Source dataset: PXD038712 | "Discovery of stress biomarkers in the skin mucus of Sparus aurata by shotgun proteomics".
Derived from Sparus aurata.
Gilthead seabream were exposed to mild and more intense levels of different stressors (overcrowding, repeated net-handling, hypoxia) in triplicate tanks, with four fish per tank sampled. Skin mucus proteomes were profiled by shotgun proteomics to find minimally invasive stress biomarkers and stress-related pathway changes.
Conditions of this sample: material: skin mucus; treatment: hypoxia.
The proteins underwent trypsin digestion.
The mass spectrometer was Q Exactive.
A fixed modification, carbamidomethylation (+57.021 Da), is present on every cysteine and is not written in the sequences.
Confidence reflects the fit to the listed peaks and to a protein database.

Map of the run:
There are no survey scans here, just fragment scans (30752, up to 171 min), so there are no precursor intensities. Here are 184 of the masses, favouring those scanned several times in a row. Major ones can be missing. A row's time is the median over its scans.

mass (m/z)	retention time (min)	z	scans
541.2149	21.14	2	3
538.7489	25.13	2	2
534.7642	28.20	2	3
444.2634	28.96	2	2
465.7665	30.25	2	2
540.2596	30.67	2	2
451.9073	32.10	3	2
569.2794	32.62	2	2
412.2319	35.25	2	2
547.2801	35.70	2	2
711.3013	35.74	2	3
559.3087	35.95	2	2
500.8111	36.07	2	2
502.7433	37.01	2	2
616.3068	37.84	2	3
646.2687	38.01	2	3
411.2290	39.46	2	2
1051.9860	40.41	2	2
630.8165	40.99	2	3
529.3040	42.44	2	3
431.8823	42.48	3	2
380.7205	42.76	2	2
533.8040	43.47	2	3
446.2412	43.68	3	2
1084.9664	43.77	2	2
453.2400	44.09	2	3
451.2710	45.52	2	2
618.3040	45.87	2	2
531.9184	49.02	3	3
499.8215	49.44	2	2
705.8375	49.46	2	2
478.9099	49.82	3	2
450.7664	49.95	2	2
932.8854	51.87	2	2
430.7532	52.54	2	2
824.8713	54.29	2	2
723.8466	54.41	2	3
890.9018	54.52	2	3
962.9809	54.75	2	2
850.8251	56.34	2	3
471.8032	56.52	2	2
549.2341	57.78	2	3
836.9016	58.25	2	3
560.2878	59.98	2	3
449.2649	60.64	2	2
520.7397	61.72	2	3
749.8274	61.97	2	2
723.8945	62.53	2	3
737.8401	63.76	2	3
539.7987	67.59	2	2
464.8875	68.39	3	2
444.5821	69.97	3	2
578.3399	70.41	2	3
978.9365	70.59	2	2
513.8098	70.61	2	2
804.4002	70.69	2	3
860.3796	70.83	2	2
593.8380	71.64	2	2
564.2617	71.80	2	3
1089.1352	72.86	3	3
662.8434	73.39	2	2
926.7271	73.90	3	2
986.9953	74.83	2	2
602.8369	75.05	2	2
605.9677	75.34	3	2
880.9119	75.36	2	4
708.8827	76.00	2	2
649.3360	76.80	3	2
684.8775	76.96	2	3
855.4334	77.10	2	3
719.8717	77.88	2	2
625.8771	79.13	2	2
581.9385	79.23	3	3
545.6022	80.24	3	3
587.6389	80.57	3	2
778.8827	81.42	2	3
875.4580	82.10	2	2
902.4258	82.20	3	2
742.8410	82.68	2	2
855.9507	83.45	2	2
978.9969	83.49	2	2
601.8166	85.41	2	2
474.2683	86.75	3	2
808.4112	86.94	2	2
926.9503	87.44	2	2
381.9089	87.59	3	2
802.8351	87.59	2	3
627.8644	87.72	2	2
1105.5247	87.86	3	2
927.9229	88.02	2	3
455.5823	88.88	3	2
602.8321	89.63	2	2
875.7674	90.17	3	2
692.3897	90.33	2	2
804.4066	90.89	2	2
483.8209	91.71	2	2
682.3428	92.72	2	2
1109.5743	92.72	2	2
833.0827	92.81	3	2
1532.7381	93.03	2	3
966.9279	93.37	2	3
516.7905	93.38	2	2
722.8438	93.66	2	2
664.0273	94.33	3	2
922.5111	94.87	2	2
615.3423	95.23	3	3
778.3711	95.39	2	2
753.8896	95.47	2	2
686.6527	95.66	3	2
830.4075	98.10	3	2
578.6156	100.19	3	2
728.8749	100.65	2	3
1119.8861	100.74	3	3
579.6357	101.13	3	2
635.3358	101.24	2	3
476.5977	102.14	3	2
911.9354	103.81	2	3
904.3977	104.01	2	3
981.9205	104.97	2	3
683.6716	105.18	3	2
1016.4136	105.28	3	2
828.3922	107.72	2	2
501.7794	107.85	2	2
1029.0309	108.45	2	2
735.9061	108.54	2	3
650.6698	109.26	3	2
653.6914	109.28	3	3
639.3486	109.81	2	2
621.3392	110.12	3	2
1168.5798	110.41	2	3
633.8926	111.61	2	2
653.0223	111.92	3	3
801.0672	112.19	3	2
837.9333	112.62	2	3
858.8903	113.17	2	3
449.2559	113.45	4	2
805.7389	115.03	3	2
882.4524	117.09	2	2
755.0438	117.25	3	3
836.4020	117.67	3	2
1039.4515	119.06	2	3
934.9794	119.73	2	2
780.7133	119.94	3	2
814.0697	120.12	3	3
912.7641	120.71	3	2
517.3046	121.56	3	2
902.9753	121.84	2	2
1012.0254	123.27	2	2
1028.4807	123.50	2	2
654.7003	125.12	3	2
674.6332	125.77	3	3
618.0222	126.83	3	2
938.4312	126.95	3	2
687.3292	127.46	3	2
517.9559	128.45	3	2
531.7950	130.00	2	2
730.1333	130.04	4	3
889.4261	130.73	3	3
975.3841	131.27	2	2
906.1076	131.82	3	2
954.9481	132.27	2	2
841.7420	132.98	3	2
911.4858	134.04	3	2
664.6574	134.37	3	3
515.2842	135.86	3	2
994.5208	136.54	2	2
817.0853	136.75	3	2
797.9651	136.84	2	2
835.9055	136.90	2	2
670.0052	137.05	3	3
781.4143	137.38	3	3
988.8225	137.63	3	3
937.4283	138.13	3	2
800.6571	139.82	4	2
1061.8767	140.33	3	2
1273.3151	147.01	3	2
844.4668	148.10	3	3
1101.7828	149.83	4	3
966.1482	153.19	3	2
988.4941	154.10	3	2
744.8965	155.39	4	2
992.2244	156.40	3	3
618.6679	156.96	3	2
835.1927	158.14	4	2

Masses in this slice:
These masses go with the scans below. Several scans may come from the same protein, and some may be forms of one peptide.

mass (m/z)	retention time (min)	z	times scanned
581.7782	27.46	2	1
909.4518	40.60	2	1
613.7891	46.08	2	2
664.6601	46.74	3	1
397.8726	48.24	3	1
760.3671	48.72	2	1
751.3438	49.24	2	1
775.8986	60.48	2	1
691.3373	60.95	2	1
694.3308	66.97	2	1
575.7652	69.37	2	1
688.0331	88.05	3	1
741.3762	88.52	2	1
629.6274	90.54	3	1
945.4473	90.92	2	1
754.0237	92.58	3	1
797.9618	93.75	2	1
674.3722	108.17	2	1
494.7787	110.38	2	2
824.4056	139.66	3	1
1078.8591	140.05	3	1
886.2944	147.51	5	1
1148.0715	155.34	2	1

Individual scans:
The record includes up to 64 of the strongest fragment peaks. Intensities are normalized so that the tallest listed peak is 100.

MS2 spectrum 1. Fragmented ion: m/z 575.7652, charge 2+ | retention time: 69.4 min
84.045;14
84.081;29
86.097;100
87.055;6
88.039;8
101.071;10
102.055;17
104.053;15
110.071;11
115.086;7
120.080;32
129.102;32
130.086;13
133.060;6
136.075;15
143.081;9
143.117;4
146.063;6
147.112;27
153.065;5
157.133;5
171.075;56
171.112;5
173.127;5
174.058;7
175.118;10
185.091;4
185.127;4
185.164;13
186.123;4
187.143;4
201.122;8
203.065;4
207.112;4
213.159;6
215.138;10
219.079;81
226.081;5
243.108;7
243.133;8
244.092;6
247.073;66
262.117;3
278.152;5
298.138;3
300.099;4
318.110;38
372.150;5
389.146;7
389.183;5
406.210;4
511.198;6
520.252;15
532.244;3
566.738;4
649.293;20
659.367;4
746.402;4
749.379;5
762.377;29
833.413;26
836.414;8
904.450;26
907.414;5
Assignments: 84.045 -> imm E-H2O, 84.081 -> imm K-NH3, 86.097 -> imm L/I, 87.055 -> imm N, 88.039 -> a1, 101.071 -> imm Q, 102.055 -> imm E, 104.053 -> imm M, 115.086 -> internal AA-CO, 129.102 -> y1-H2O, 130.086 -> y1-NH3, 143.081 -> internal AA, 147.112 -> y1, 157.133 -> internal AL-CO, 185.127 -> internal AL, 215.138 -> internal LE-CO, 219.079 -> a2, 226.081 -> internal EN-H2O, 243.108 -> internal NQ, 243.133 -> internal LE, 244.092 -> internal EN, 247.073 -> b2, 278.152 -> y2, 300.099 -> b3-H2O, 318.110 -> b3, 372.150 -> internal ENQ, 389.146 -> b4, 389.183 -> y3-NH3, 406.210 -> y3, 520.252 -> y4, 649.293 -> y5, 762.377 -> y6, 833.413 -> y7, 904.450 -> y8
Top hit: DMAALENQMK 0.99

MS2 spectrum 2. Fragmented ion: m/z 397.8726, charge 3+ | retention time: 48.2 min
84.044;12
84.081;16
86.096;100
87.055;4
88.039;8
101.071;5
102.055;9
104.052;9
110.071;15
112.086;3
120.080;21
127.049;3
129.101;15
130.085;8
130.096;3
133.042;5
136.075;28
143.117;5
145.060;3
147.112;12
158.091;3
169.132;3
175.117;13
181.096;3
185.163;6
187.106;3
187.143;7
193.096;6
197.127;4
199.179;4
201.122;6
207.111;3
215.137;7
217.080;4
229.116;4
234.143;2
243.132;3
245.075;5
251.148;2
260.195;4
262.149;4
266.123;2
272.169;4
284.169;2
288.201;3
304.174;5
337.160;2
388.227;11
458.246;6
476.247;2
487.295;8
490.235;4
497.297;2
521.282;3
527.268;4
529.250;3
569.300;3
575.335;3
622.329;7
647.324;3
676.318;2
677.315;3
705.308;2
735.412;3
Assignments: 87.055 -> imm N, 112.086 -> imm R-NH3, 120.080 -> imm F, 133.042 -> imm C(cam), 158.091 -> y1-NH3, 175.117 -> y1, 304.174 -> b2, 388.227 -> y3, 458.246 -> b4, 487.295 -> y4, 527.268 -> b5-H2O, 647.324 -> y5, 677.315 -> a6, 705.308 -> b6
Top hit: RFPGSCVNVR 0.99

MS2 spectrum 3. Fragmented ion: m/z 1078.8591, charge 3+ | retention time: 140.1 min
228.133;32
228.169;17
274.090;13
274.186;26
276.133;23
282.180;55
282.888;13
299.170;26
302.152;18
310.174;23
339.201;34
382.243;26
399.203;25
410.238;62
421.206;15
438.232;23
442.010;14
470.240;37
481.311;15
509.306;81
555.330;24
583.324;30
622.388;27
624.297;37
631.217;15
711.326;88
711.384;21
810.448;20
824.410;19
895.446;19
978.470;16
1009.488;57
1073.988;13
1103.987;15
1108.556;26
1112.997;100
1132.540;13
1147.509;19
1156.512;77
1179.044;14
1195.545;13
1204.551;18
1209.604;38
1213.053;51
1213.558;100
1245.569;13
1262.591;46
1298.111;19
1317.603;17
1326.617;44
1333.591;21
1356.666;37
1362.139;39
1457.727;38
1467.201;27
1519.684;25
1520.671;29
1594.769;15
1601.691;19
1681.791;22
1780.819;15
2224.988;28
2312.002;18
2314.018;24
Assignments: 228.133 -> internal GAV, 282.180 -> internal PLA, 299.170 -> internal NAI, 302.152 -> b3, 310.174 -> y2, 339.201 -> internal PLAG, 399.203 -> b4, 410.238 -> internal PLAGA, 421.206 -> y3-NH3, 438.232 -> y3, 509.306 -> internal PLAGAV, 555.330 -> a6, 583.324 -> b6, 624.297 -> y5, 631.217 -> internal PSDEDS, 711.326 -> y6, 711.384 -> b8, 810.448 -> b9, 824.410 -> y7, 895.446 -> y8, 978.470 -> y28+++, 1009.488 -> y9, 1103.987 -> y20-H2O++, 1108.556 -> y10, 1112.997 -> y20++, 1147.509 -> y21-H2O++, 1156.512 -> y21++, 1204.551 -> y22-NH3++, 1209.604 -> y11, 1213.053 -> y22++, 1213.558 -> y22++ 13C, 1262.591 -> y23++, 1298.111 -> y24++, 1317.603 -> y25-H2O++, 1326.617 -> y25++, 1356.666 -> y12, 1362.139 -> y26++, 1457.727 -> y13, 1467.201 -> y28++, 1594.769 -> y14, 2224.988 -> y20, 2312.002 -> y21
Top hit: GMLPLAGAVISPSDEDSHTFTVNAISGEQYK 0.99

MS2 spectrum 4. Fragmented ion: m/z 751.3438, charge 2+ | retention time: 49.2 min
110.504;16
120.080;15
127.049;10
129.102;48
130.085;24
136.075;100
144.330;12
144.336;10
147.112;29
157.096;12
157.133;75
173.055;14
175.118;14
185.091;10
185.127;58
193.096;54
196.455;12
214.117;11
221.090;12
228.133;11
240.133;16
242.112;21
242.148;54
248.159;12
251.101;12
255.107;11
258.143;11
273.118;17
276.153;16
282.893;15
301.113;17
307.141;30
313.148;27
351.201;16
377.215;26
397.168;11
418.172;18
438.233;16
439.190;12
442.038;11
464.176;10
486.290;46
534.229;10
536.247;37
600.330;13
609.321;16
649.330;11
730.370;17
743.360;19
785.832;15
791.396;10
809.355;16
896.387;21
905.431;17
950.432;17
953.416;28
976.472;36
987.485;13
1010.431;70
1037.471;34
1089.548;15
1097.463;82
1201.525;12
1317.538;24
Assignments: 129.102 -> y1-H2O, 130.085 -> y1-NH3, 136.075 -> imm Y, 147.112 -> y1, 157.133 -> a2, 185.127 -> b2, 193.096 -> internal GY-CO, 221.090 -> internal GY, 242.148 -> b3, 251.101 -> internal YS, 307.141 -> y2, 418.172 -> y3-NH3, 536.247 -> y4, 649.330 -> y5, 809.355 -> y6, 896.387 -> y7, 953.416 -> y8, 1010.431 -> y9, 1097.463 -> y10, 1317.538 -> y12
Top hit: ALGYSGGSCLTQCK 0.99

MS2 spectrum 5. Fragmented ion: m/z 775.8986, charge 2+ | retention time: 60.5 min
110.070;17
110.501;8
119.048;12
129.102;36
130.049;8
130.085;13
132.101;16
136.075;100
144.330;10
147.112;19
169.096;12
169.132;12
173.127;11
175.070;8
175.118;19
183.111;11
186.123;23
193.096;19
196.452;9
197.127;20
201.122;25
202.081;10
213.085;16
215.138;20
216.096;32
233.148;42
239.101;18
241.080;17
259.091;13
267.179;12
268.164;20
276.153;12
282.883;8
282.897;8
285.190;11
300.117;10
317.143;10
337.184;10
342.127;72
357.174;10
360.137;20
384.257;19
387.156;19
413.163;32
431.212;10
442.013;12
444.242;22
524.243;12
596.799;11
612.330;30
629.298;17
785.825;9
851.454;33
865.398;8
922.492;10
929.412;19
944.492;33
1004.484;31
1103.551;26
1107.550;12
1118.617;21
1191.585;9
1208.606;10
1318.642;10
Assignments: 132.101 -> y1, 169.096 -> b2-NH3, 186.123 -> b2, 215.138 -> y2-H2O, 233.148 -> y2, 267.179 -> b3-H2O, 268.164 -> b3-NH3, 285.190 -> b3, 317.143 -> internal SQT, 342.127 -> internal TEE-H2O, 360.137 -> internal TEE, 384.257 -> b4, 431.212 -> y4-NH3, 1004.484 -> b10, 1103.551 -> b11, 1318.642 -> b13
Top hit: GKVVSSSTEEVSQTL 0.99

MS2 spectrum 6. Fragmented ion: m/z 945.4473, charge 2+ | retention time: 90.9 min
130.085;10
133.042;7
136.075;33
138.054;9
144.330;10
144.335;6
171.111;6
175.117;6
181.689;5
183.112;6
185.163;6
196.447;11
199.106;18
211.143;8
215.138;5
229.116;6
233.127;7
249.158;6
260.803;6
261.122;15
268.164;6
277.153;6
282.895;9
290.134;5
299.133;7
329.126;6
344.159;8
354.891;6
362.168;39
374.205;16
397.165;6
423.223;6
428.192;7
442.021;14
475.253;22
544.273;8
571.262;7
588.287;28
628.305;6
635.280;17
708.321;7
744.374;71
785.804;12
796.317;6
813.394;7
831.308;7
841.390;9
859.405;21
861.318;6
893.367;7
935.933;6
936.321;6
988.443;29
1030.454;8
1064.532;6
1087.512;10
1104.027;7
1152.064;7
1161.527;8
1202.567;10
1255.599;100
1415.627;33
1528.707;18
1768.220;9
Assignments: 133.042 -> imm C(cam), 136.075 -> imm Y, 171.111 -> a2, 175.117 -> y1, 199.106 -> b2, 229.116 -> internal VE, 233.127 -> internal PY-CO, 249.158 -> internal YL-CO, 261.122 -> internal PY, 268.164 -> internal PAV, 277.153 -> internal YL, 329.126 -> internal CPA, 344.159 -> b3-H2O, 362.168 -> b3, 374.205 -> internal PYL, 428.192 -> internal CPAV, 475.253 -> b4, 571.262 -> y5-NH3, 588.287 -> y5, 628.305 -> y12++, 635.280 -> b5, 708.321 -> y13++, 744.374 -> y7, 859.405 -> y8, 988.443 -> y9, 1087.512 -> y10, 1255.599 -> y12, 1415.627 -> y13, 1528.707 -> y14
Top hit: TPYLCPAVEN[+0.9840]GVPVCGR 0.99

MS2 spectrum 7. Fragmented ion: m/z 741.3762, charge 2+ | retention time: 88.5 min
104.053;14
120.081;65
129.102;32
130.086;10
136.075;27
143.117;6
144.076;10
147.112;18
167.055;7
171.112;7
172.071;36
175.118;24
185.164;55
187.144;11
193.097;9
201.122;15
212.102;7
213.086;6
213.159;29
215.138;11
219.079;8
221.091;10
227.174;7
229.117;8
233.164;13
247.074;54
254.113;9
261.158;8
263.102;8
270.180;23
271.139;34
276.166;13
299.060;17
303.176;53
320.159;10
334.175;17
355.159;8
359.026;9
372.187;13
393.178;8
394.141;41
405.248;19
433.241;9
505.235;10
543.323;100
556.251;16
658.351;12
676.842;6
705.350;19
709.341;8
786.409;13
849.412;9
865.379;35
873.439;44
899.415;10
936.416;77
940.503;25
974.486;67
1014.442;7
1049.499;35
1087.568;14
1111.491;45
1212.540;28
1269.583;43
Assignments: 136.075 -> imm Y, 175.118 -> y1, 185.164 -> a2, 213.159 -> b2, 270.180 -> b3, 303.176 -> y2, 320.159 -> internal VGY, 334.175 -> internal GYL, 405.248 -> a4, 433.241 -> b4, 505.235 -> y4, 705.350 -> y6, 865.379 -> y7, 936.416 -> y8, 1049.499 -> y9, 1269.583 -> y11
Top hit: LVGYLACSLSDQR 0.99
Likely interfering peptide: MDFLTSQDPAVTR (2+), giving 247.074 -> b2, 276.166 -> y2, 394.141 -> b3, 543.323 -> y5, 658.351 -> y6, 786.409 -> y7, 873.439 -> y8, 974.486 -> y9, 1087.568 -> y10

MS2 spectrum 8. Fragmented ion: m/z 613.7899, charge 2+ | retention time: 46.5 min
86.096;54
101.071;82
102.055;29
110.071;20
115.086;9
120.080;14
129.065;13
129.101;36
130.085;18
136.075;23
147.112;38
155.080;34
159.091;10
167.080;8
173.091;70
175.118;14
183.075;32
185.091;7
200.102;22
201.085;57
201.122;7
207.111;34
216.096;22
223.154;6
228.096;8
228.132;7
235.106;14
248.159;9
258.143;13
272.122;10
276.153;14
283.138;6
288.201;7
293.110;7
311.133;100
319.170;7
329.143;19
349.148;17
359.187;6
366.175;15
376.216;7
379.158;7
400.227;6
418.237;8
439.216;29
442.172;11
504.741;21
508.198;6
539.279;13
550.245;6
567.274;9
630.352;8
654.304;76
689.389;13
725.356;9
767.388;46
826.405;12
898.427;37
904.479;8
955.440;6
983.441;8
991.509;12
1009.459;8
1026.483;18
Assignments: 86.096 -> imm L/I, 101.071 -> imm Q, 102.055 -> a1, 129.101 -> y1-H2O, 130.085 -> y1-NH3, 136.075 -> imm Y, 147.112 -> y1, 173.091 -> a2, 183.075 -> b2-H2O, 200.102 -> internal AQ, 201.085 -> b2, 201.122 -> internal LS, 216.096 -> internal SQ, 258.143 -> y2-H2O, 276.153 -> y2, 293.110 -> internal YE, 311.133 -> b3-H2O, 329.143 -> b3, 379.158 -> internal SQY, 439.216 -> y3, 442.172 -> b4-H2O, 504.741 -> y8-H2O++, 508.198 -> internal SQYE, 550.245 -> y4-NH3, 567.274 -> y4, 654.304 -> y5, 767.388 -> y6, 898.427 -> y7, 1009.459 -> y8-NH3, 1026.483 -> y8
Top hit: EAQMLSQYEK 0.99

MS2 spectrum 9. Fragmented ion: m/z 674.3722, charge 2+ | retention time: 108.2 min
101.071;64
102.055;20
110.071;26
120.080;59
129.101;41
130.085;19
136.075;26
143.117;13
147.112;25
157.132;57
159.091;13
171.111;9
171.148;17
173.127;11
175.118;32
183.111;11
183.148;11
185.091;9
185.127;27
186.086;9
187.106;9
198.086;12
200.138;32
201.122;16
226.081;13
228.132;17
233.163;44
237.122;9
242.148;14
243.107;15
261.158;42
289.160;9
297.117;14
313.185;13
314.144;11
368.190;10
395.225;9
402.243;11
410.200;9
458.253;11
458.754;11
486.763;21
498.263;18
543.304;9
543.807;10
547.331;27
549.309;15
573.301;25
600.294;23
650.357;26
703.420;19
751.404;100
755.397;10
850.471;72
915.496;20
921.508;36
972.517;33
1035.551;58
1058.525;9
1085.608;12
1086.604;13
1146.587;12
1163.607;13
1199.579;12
Assignments: 101.071 -> imm Q, 120.080 -> imm F, 143.117 -> internal AV-CO, 157.132 -> a2, 171.111 -> internal AV, 173.127 -> internal VT-CO, 175.118 -> y1, 183.111 -> internal VT-H2O, 185.127 -> b2, 186.086 -> internal NA, 200.138 -> internal LN-CO, 201.122 -> internal VT, 228.132 -> internal LN, 233.163 -> internal FL-CO, 242.148 -> internal LQ, 243.107 -> internal QN, 261.158 -> internal FL, 289.160 -> y2, 313.185 -> b3, 314.144 -> internal QNA, 402.243 -> y3, 410.200 -> b4-NH3, 498.263 -> b5, 549.309 -> y4, 573.301 -> y10-H2O++, 650.357 -> y5, 751.404 -> y6, 850.471 -> y7, 921.508 -> y8, 1035.551 -> y9, 1146.587 -> y10-NH3, 1163.607 -> y10
Top hit: ALQNAVTTFLNR 0.99

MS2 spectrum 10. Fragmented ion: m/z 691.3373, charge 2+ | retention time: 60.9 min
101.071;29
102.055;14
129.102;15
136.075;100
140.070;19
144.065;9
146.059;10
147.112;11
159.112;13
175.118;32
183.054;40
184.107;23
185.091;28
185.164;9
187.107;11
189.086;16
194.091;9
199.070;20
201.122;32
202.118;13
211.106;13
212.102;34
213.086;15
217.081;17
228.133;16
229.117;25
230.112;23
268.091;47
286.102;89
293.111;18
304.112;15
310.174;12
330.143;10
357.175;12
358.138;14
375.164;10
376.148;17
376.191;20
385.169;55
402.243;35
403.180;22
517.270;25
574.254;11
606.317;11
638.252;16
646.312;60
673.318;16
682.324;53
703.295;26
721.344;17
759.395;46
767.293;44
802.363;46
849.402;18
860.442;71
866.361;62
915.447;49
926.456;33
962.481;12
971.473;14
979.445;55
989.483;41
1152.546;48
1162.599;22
Assignments: 101.071 -> a1, 102.055 -> imm E, 136.075 -> imm Y, 175.118 -> y1, 202.118 -> a2, 212.102 -> b2-H2O, 213.086 -> b2-NH3, 230.112 -> b2, 375.164 -> b3-H2O, 376.148 -> b3-NH3, 402.243 -> y3, 517.270 -> y4, 646.312 -> y5, 682.324 -> parent-H2O++, 759.395 -> y6, 860.442 -> y7, 971.473 -> y8-H2O, 989.483 -> y8, 1152.546 -> y9
Top hit: QTYETIEDNIR 0.90
Likely interfering peptide: DTSVIVEM[+15.9949]DNSR (2+), giving 217.081 -> b2, 304.112 -> b3, 376.191 -> y3, 403.180 -> b4, 638.252 -> y5, 767.293 -> y6, 866.361 -> y7, 979.445 -> y8

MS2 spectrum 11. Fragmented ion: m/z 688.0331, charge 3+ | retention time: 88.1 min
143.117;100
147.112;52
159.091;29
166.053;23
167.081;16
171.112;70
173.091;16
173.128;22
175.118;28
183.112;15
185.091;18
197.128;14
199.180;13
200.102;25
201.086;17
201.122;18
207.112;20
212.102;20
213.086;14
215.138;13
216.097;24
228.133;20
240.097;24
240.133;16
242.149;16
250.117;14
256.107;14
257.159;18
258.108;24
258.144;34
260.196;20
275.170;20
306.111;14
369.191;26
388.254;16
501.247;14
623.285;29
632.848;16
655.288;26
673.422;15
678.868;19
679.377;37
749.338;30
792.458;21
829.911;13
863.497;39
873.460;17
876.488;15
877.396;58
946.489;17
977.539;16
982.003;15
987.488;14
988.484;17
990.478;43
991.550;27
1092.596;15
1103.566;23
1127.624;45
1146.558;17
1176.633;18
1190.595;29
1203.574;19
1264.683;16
Assignments: 143.117 -> a2, 147.112 -> y1, 171.112 -> b2, 257.159 -> y2-H2O, 258.144 -> y2-NH3, 275.170 -> y2, 388.254 -> y3, 632.848 -> y11++, 673.422 -> y6, 873.460 -> y15-NH3++, 946.489 -> y16++, 982.003 -> y17++, 1127.624 -> y10, 1264.683 -> y11
Top hit: VAEQELQHPDLELTAIQK 0.90

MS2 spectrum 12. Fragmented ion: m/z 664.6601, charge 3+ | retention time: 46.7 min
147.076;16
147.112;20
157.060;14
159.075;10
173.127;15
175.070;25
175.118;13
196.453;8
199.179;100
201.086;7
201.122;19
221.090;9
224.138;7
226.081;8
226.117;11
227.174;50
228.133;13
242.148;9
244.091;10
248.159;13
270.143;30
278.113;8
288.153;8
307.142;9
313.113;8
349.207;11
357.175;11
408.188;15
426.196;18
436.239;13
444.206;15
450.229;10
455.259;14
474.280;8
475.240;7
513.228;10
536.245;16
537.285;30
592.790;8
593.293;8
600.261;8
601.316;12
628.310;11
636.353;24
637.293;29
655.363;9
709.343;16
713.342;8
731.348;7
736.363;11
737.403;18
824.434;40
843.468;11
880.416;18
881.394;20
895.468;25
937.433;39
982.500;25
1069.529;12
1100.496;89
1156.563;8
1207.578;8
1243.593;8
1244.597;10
Assignments: 147.076 -> a2, 147.112 -> y1, 157.060 -> b2-H2O, 175.070 -> b2, 248.159 -> y2, 270.143 -> b3-H2O, 288.153 -> b3, 349.207 -> y3, 357.175 -> b4-H2O, 436.239 -> y4, 444.206 -> b5-H2O, 537.285 -> y5, 636.353 -> y6, 731.348 -> b8-H2O, 737.403 -> y7, 824.434 -> y8, 895.468 -> y9, 982.500 -> y10, 1069.529 -> y11, 1156.563 -> y12, 1243.593 -> y13, 1244.597 -> y13 13C
Top hit: SSLSSSSLSSSSASTVTSTTK 0.99

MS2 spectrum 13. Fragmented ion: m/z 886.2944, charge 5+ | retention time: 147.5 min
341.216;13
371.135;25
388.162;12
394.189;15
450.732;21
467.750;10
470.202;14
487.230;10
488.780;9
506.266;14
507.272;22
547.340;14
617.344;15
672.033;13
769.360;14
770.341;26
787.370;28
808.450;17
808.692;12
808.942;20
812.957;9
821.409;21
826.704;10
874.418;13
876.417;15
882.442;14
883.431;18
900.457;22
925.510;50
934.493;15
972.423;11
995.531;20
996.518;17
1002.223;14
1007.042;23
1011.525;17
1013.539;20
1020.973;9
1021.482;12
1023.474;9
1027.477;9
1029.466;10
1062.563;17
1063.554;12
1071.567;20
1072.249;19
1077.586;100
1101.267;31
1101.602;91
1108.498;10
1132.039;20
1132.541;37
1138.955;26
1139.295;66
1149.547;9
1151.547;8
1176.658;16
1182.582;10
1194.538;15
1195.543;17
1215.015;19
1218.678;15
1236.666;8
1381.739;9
Assignments: 341.216 -> internal LQV, 371.135 -> b3-NH3, 388.162 -> b3, 470.202 -> b4-NH3, 487.230 -> b4, 547.340 -> y5, 617.344 -> y16+++, 769.360 -> b7-H2O, 770.341 -> b7-NH3, 787.370 -> b7, 812.957 -> y14++, 882.442 -> b8-H2O, 883.431 -> b8-NH3, 900.457 -> b8, 925.510 -> y16++, 995.531 -> b9-H2O, 996.518 -> b9-NH3, 1002.223 -> y26+++, 1007.042 -> y17++, 1013.539 -> b9, 1062.563 -> y18-H2O++, 1071.567 -> y18++, 1077.586 -> y28+++, 1101.267 -> y29+++, 1101.602 -> y29+++ 13C, 1138.955 -> y30+++, 1139.295 -> y30+++ 13C, 1176.658 -> y31+++
Top hit: QMQVSNVLLLAPEGVRPLQVLEYPQFHQLALRPDSVLTK 0.90

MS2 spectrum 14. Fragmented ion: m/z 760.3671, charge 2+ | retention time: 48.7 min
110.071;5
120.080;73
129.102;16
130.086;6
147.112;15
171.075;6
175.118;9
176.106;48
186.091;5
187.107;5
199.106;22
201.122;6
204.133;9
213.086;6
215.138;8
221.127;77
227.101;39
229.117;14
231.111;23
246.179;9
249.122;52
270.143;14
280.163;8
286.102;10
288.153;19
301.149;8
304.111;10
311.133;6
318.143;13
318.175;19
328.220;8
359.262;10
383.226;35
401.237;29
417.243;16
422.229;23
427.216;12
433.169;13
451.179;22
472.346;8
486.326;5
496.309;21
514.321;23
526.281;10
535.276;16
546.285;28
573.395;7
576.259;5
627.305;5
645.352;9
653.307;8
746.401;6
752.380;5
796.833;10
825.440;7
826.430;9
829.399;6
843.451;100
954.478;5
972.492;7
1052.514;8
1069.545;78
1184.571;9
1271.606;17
Assignments: 120.080 -> imm F, 129.102 -> y1-H2O, 130.086 -> y1-NH3, 147.112 -> y1, 187.107 -> y2-NH3, 199.106 -> internal PT, 201.122 -> internal TV, 204.133 -> y2, 213.086 -> internal DP, 221.127 -> a2, 227.101 -> internal PE, 229.117 -> internal VE, 231.111 -> b2-H2O, 249.122 -> b2, 286.102 -> internal TSD-H2O, 301.149 -> y3-NH3, 304.111 -> internal TSD, 318.143 -> b3-H2O, 318.175 -> y3, 417.243 -> y4, 422.229 -> y8++, 427.216 -> internal EPTV, 433.169 -> b4-H2O, 451.179 -> b4, 526.281 -> internal PTVEV, 535.276 -> y10++, 546.285 -> y5, 627.305 -> y12-H2O++, 645.352 -> y6, 653.307 -> internal PEPTVE, 746.401 -> y7, 825.440 -> y8-H2O, 826.430 -> y8-NH3, 843.451 -> y8, 954.478 -> y9-H2O, 972.492 -> y9, 1052.514 -> y10-NH3, 1069.545 -> y10, 1184.571 -> y11, 1271.606 -> y12
Top hit: FTSDPEPTVEVNGK 0.99

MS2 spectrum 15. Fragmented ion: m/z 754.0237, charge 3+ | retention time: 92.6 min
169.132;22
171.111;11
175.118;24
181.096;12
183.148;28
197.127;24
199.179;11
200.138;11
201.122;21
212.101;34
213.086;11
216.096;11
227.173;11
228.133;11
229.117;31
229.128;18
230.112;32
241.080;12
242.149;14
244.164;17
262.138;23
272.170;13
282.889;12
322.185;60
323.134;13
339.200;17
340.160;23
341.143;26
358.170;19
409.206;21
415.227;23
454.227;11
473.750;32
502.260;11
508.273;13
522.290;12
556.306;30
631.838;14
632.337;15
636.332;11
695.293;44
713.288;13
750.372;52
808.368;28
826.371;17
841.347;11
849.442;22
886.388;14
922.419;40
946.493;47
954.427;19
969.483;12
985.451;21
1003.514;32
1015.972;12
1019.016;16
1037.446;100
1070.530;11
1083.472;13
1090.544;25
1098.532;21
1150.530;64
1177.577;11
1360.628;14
Assignments: 197.127 -> y3++, 201.122 -> a2, 229.117 -> b2, 473.750 -> y8++, 502.260 -> y9++, 508.273 -> y4, 636.332 -> y5, 713.288 -> b6, 750.372 -> y6, 808.368 -> b7-H2O, 826.371 -> b7, 849.442 -> y7, 946.493 -> y8, 954.427 -> b8, 1003.514 -> y9, 1083.472 -> b9, 1090.544 -> y10, 1177.577 -> y11
Top hit: LDMEHSLQESSGPVNQDFVK 0.99

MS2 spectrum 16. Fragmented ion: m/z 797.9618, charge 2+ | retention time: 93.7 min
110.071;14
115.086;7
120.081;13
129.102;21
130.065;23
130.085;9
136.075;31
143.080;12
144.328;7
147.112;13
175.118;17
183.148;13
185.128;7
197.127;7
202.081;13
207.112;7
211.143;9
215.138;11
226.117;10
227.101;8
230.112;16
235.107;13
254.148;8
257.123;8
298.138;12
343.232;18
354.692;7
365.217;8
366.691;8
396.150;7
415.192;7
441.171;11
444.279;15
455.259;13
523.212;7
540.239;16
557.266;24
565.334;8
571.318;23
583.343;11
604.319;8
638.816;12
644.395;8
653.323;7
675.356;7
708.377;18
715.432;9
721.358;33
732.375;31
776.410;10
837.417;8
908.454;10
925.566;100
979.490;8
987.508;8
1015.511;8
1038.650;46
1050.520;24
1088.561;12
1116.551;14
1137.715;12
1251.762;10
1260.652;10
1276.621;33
Assignments: 115.086 -> a2, 129.102 -> y1-H2O, 130.085 -> y1-NH3, 143.080 -> b2, 147.112 -> y1, 257.123 -> b3, 343.232 -> y3, 415.192 -> internal NSNV, 441.171 -> b5-NH3, 444.279 -> y4, 540.239 -> b6-NH3, 557.266 -> b6, 583.343 -> internal PLATVT, 644.395 -> y6, 653.323 -> b7-NH3, 715.432 -> y7, 925.566 -> y9, 1038.650 -> y10, 1137.715 -> y11, 1251.762 -> y12
Top hit: AANSNVLPLATVTPVK 0.99

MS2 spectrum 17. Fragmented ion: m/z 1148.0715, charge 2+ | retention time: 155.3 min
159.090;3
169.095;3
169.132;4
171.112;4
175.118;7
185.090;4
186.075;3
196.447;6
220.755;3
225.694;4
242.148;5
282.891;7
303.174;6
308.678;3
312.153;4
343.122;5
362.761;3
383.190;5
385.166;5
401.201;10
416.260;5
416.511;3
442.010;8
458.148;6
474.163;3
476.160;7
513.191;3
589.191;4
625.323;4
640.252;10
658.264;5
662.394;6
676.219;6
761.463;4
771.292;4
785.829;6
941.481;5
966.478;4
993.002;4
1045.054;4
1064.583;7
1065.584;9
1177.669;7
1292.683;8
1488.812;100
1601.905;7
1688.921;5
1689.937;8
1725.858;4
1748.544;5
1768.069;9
Assignments: 171.112 -> internal AV, 175.118 -> y1, 242.148 -> internal IGA, 303.174 -> y3, 312.153 -> internal PVD, 416.260 -> y4, 458.148 -> b5-H2O, 476.160 -> b5, 589.191 -> b6-H2O, 662.394 -> y6, 676.219 -> b7-H2O, 761.463 -> y7, 1064.583 -> y10, 1065.584 -> y10 13C, 1177.669 -> y11, 1292.683 -> y12, 1488.812 -> y14, 1601.905 -> y15, 1688.921 -> y16, 1689.937 -> y16 13C
Top hit: DSDGTMSLPVDITMAVFVIGAR 0.99

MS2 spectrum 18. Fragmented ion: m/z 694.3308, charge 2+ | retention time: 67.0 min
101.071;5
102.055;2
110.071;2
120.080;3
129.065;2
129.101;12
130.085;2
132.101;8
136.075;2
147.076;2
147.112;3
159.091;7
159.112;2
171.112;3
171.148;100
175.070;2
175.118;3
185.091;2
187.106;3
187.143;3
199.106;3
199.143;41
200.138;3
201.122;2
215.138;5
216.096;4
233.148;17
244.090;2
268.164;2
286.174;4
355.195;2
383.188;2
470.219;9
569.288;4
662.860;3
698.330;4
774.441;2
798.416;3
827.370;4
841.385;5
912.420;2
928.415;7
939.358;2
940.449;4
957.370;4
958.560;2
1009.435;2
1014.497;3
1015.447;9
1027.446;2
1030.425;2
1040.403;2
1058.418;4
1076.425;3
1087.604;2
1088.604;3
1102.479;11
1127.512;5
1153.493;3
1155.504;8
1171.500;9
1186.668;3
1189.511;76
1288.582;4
Assignments: none
Top hit: no confident match

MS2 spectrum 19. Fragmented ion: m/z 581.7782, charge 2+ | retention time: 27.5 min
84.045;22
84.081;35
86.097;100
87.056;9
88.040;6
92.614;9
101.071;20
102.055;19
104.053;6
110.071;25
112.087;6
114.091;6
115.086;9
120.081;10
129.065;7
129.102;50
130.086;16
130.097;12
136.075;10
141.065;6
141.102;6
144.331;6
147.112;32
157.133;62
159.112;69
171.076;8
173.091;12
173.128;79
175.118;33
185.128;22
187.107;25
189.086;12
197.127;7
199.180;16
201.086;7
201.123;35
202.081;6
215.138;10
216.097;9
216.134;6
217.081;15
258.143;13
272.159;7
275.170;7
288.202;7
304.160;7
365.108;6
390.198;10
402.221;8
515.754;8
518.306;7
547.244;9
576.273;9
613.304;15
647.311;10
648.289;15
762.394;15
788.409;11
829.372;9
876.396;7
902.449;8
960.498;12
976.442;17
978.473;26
Assignments: 84.045 -> imm Q-NH3, 84.081 -> imm K-NH3, 87.056 -> imm N, 88.040 -> imm D, 101.071 -> imm Q, 129.102 -> y1-H2O, 130.086 -> y1-NH3, 147.112 -> y1, 159.112 -> a2, 187.107 -> b2, 258.143 -> y2-NH3, 275.170 -> y2, 390.198 -> y3, 576.273 -> y4, 647.311 -> y5, 976.442 -> y8
Top hit: SVSNQAWDQK 0.99

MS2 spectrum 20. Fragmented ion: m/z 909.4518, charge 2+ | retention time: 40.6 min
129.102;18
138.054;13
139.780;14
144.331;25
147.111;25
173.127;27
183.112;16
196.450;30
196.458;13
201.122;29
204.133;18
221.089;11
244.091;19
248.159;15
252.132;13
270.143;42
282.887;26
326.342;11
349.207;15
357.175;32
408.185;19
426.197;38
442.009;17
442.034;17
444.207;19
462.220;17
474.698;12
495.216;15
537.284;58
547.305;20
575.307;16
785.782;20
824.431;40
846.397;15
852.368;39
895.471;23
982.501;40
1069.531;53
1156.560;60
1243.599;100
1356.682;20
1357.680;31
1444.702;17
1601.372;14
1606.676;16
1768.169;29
Against scan 12, this peptide measures about 174.07 Da lighter. Recurring here: that scan's y3, y5, y8, y9, y10, y11, y12 and y13.
Assignments: 129.102 -> y1-H2O, 147.111 -> y1, 173.127 -> a2, 183.112 -> b2-H2O, 201.122 -> b2, 248.159 -> y2, 270.143 -> b3-H2O, 349.207 -> y3, 357.175 -> b4-H2O, 444.207 -> b5-H2O, 462.220 -> b5, 537.284 -> y5, 547.305 -> a6, 575.307 -> b6, 824.431 -> y8, 895.471 -> y9, 982.501 -> y10, 1069.531 -> y11, 1156.560 -> y12, 1243.599 -> y13, 1356.682 -> y14, 1357.680 -> y14 13C
Top hit: LSSSSLSSSSASTVTSTTK 0.99

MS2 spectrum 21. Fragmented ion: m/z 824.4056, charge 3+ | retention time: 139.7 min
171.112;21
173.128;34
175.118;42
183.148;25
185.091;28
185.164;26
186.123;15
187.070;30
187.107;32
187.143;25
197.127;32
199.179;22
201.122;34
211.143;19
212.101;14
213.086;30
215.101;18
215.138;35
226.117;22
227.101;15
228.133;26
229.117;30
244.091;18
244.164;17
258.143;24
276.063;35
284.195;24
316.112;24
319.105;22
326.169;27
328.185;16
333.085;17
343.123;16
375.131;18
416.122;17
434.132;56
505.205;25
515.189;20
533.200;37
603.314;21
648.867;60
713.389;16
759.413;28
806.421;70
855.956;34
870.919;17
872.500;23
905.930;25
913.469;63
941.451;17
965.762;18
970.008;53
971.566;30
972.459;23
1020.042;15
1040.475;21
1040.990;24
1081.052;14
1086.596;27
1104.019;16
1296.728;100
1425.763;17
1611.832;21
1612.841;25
Assignments: 183.148 -> internal PL-CO, 187.070 -> internal GE, 187.107 -> internal DV-CO, 201.122 -> internal ID-CO, 211.143 -> internal PL, 215.101 -> internal DV, 227.101 -> internal EP, 229.117 -> internal ID, 258.143 -> y2-H2O, 276.063 -> internal CD, 316.112 -> internal GEE, 319.105 -> b3, 326.169 -> internal PLD, 328.185 -> internal DVI, 333.085 -> internal GCD, 375.131 -> internal CDV, 416.122 -> b4-H2O, 434.132 -> b4, 505.205 -> a5, 515.189 -> b5-H2O, 533.200 -> b5, 603.314 -> y5, 648.867 -> y11++, 713.389 -> y12++, 759.413 -> y6, 806.421 -> y14++, 855.956 -> y15++, 872.500 -> y7, 913.469 -> y16++, 970.008 -> y17++, 971.566 -> y8, 1040.475 -> b19-NH3++, 1086.596 -> y9, 1296.728 -> y11, 1425.763 -> y12, 1611.832 -> y14, 1612.841 -> y14 13C
Top hit: TGCDVIDVGEEPLDVLRPMVEK 0.90

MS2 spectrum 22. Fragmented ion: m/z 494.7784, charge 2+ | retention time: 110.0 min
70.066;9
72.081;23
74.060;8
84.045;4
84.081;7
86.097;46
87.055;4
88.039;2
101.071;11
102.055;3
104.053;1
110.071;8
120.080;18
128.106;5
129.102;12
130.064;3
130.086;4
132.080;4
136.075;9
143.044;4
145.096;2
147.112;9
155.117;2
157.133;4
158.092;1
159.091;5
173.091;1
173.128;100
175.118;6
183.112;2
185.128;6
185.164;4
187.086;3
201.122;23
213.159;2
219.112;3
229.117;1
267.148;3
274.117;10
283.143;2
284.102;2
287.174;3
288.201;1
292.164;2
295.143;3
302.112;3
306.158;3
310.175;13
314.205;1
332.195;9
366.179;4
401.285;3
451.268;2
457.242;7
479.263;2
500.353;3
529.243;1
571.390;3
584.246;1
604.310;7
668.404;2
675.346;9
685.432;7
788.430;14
Assignments: none
Top hit: no peptide assigned

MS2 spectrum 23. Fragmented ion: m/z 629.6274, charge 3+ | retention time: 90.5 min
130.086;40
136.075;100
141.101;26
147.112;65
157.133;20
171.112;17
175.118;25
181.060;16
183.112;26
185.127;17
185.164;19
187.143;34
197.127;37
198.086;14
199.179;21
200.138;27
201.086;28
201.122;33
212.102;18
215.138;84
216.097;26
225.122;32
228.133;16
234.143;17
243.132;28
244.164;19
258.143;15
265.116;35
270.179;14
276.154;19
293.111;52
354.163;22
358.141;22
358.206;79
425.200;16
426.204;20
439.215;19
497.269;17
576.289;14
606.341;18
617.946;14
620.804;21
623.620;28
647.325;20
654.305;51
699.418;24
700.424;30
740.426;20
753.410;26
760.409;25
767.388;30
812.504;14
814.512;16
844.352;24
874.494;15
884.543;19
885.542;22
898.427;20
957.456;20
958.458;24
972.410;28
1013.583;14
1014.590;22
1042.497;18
Compared with scan 8, this peptide measures about 660.30 Da heavier. The peaks in common include scan 8's y1, y2, y3, y5, y6 and y7.
Assignments: 130.086 -> y1-NH3, 136.075 -> imm Y, 147.112 -> y1, 258.143 -> y2-H2O, 276.154 -> y2, 439.215 -> y3, 623.620 -> parent-H2O+++, 654.305 -> y5, 767.388 -> y6, 844.352 -> b7-NH3, 898.427 -> y7, 972.410 -> b8-NH3
Top hit: QNFDREAQMLSQYEK 0.90

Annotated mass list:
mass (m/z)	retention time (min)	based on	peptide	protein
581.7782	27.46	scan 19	SVSNQAWDQK	PKN2
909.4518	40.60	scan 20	LSSSSLSSSSASTVTSTTK	Keratin, type I cytoskeletal 13-like (A0A671WEC4) (or a close relative)
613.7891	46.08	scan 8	EAQMLSQYEK	rpz5
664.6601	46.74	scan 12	SSLSSSSLSSSSASTVTSTTK	Keratin, type I cytoskeletal 13-like (A0A671WEC4) (or a close relative)
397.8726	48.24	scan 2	RFPGSCVNVR	trypsin (A0A671UGD5)
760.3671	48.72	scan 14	FTSDPEPTVEVNGK	GSR
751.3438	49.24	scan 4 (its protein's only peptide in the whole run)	ALGYSGGSCLTQCK	Im:7138535 (A0A671WVP8) (rests on one peptide)
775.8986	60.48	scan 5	GKVVSSSTEEVSQTL	Keratin, type I cytoskeletal 13-like (A0A671WEC4) (or a close relative)
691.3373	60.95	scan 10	QTYETIEDNIR	ERAP1
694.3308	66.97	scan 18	no label	-
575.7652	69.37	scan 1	DMAALENQMK	ERAP1
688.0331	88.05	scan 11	VAEQELQHPDLELTAIQK	PKN2
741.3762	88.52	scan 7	LVGYLACSLSDQR	s100u
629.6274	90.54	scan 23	QNFDREAQMLSQYEK	rpz5
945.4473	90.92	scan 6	TPYLCPAVEN[+0.9840]GVPVCGR	trypsin (A0A671UGD5)
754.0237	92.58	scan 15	LDMEHSLQESSGPVNQDFVK	rpz5
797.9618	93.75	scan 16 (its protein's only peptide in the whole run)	AANSNVLPLATVTPVK	BMP2K (rests on one peptide)
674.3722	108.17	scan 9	ALQNAVTTFLNR	HGS
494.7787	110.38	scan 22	no label	-
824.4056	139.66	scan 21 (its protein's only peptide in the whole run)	TGCDVIDVGEEPLDVLRPMVEK	CMAS (rests on one peptide)
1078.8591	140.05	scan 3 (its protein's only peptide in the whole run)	GMLPLAGAVISPSDEDSHTFTVNAISGEQYK	OSBPL11 (rests on one peptide)
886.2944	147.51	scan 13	QMQVSNVLLLAPEGVRPLQVLEYPQFHQLALRPDSVLTK	ERAP1
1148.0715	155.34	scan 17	DSDGTMSLPVDITMAVFVIGAR	ERAP1

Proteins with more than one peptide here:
- Scans 1, 10, 13 and 17: 4 peptides of Aminopeptidase (ERAP1, A0A671WWM2). These scans cover residues 92-130, 685-694, 750-771 and 905-915 of its 940 residues.
- Scans 2 and 6: 2 peptides of trypsin (LOC115589972, A0A671UGD5). These scans cover residues 198-214 and 316-325 of its 738 residues.
- Scans 5, 12 and 20: 3 peptides of Keratin, type I cytoskeletal 13-like (LOC115575999, A0A671WEC4). These scans cover residues 414-434 and 447-461 of its 461 residues.
- Scans 8, 15 and 23: 3 peptides of Rapunzel 5 (rpz5, A0A671W2N1). These scans cover residues 95-109 and 238-257 of its 393 residues.
- Scans 11 and 19: 2 peptides of protein kinase C (PKN2, A0A671XPI9). These scans cover residues 463-472 and 671-688 of its 1032 residues.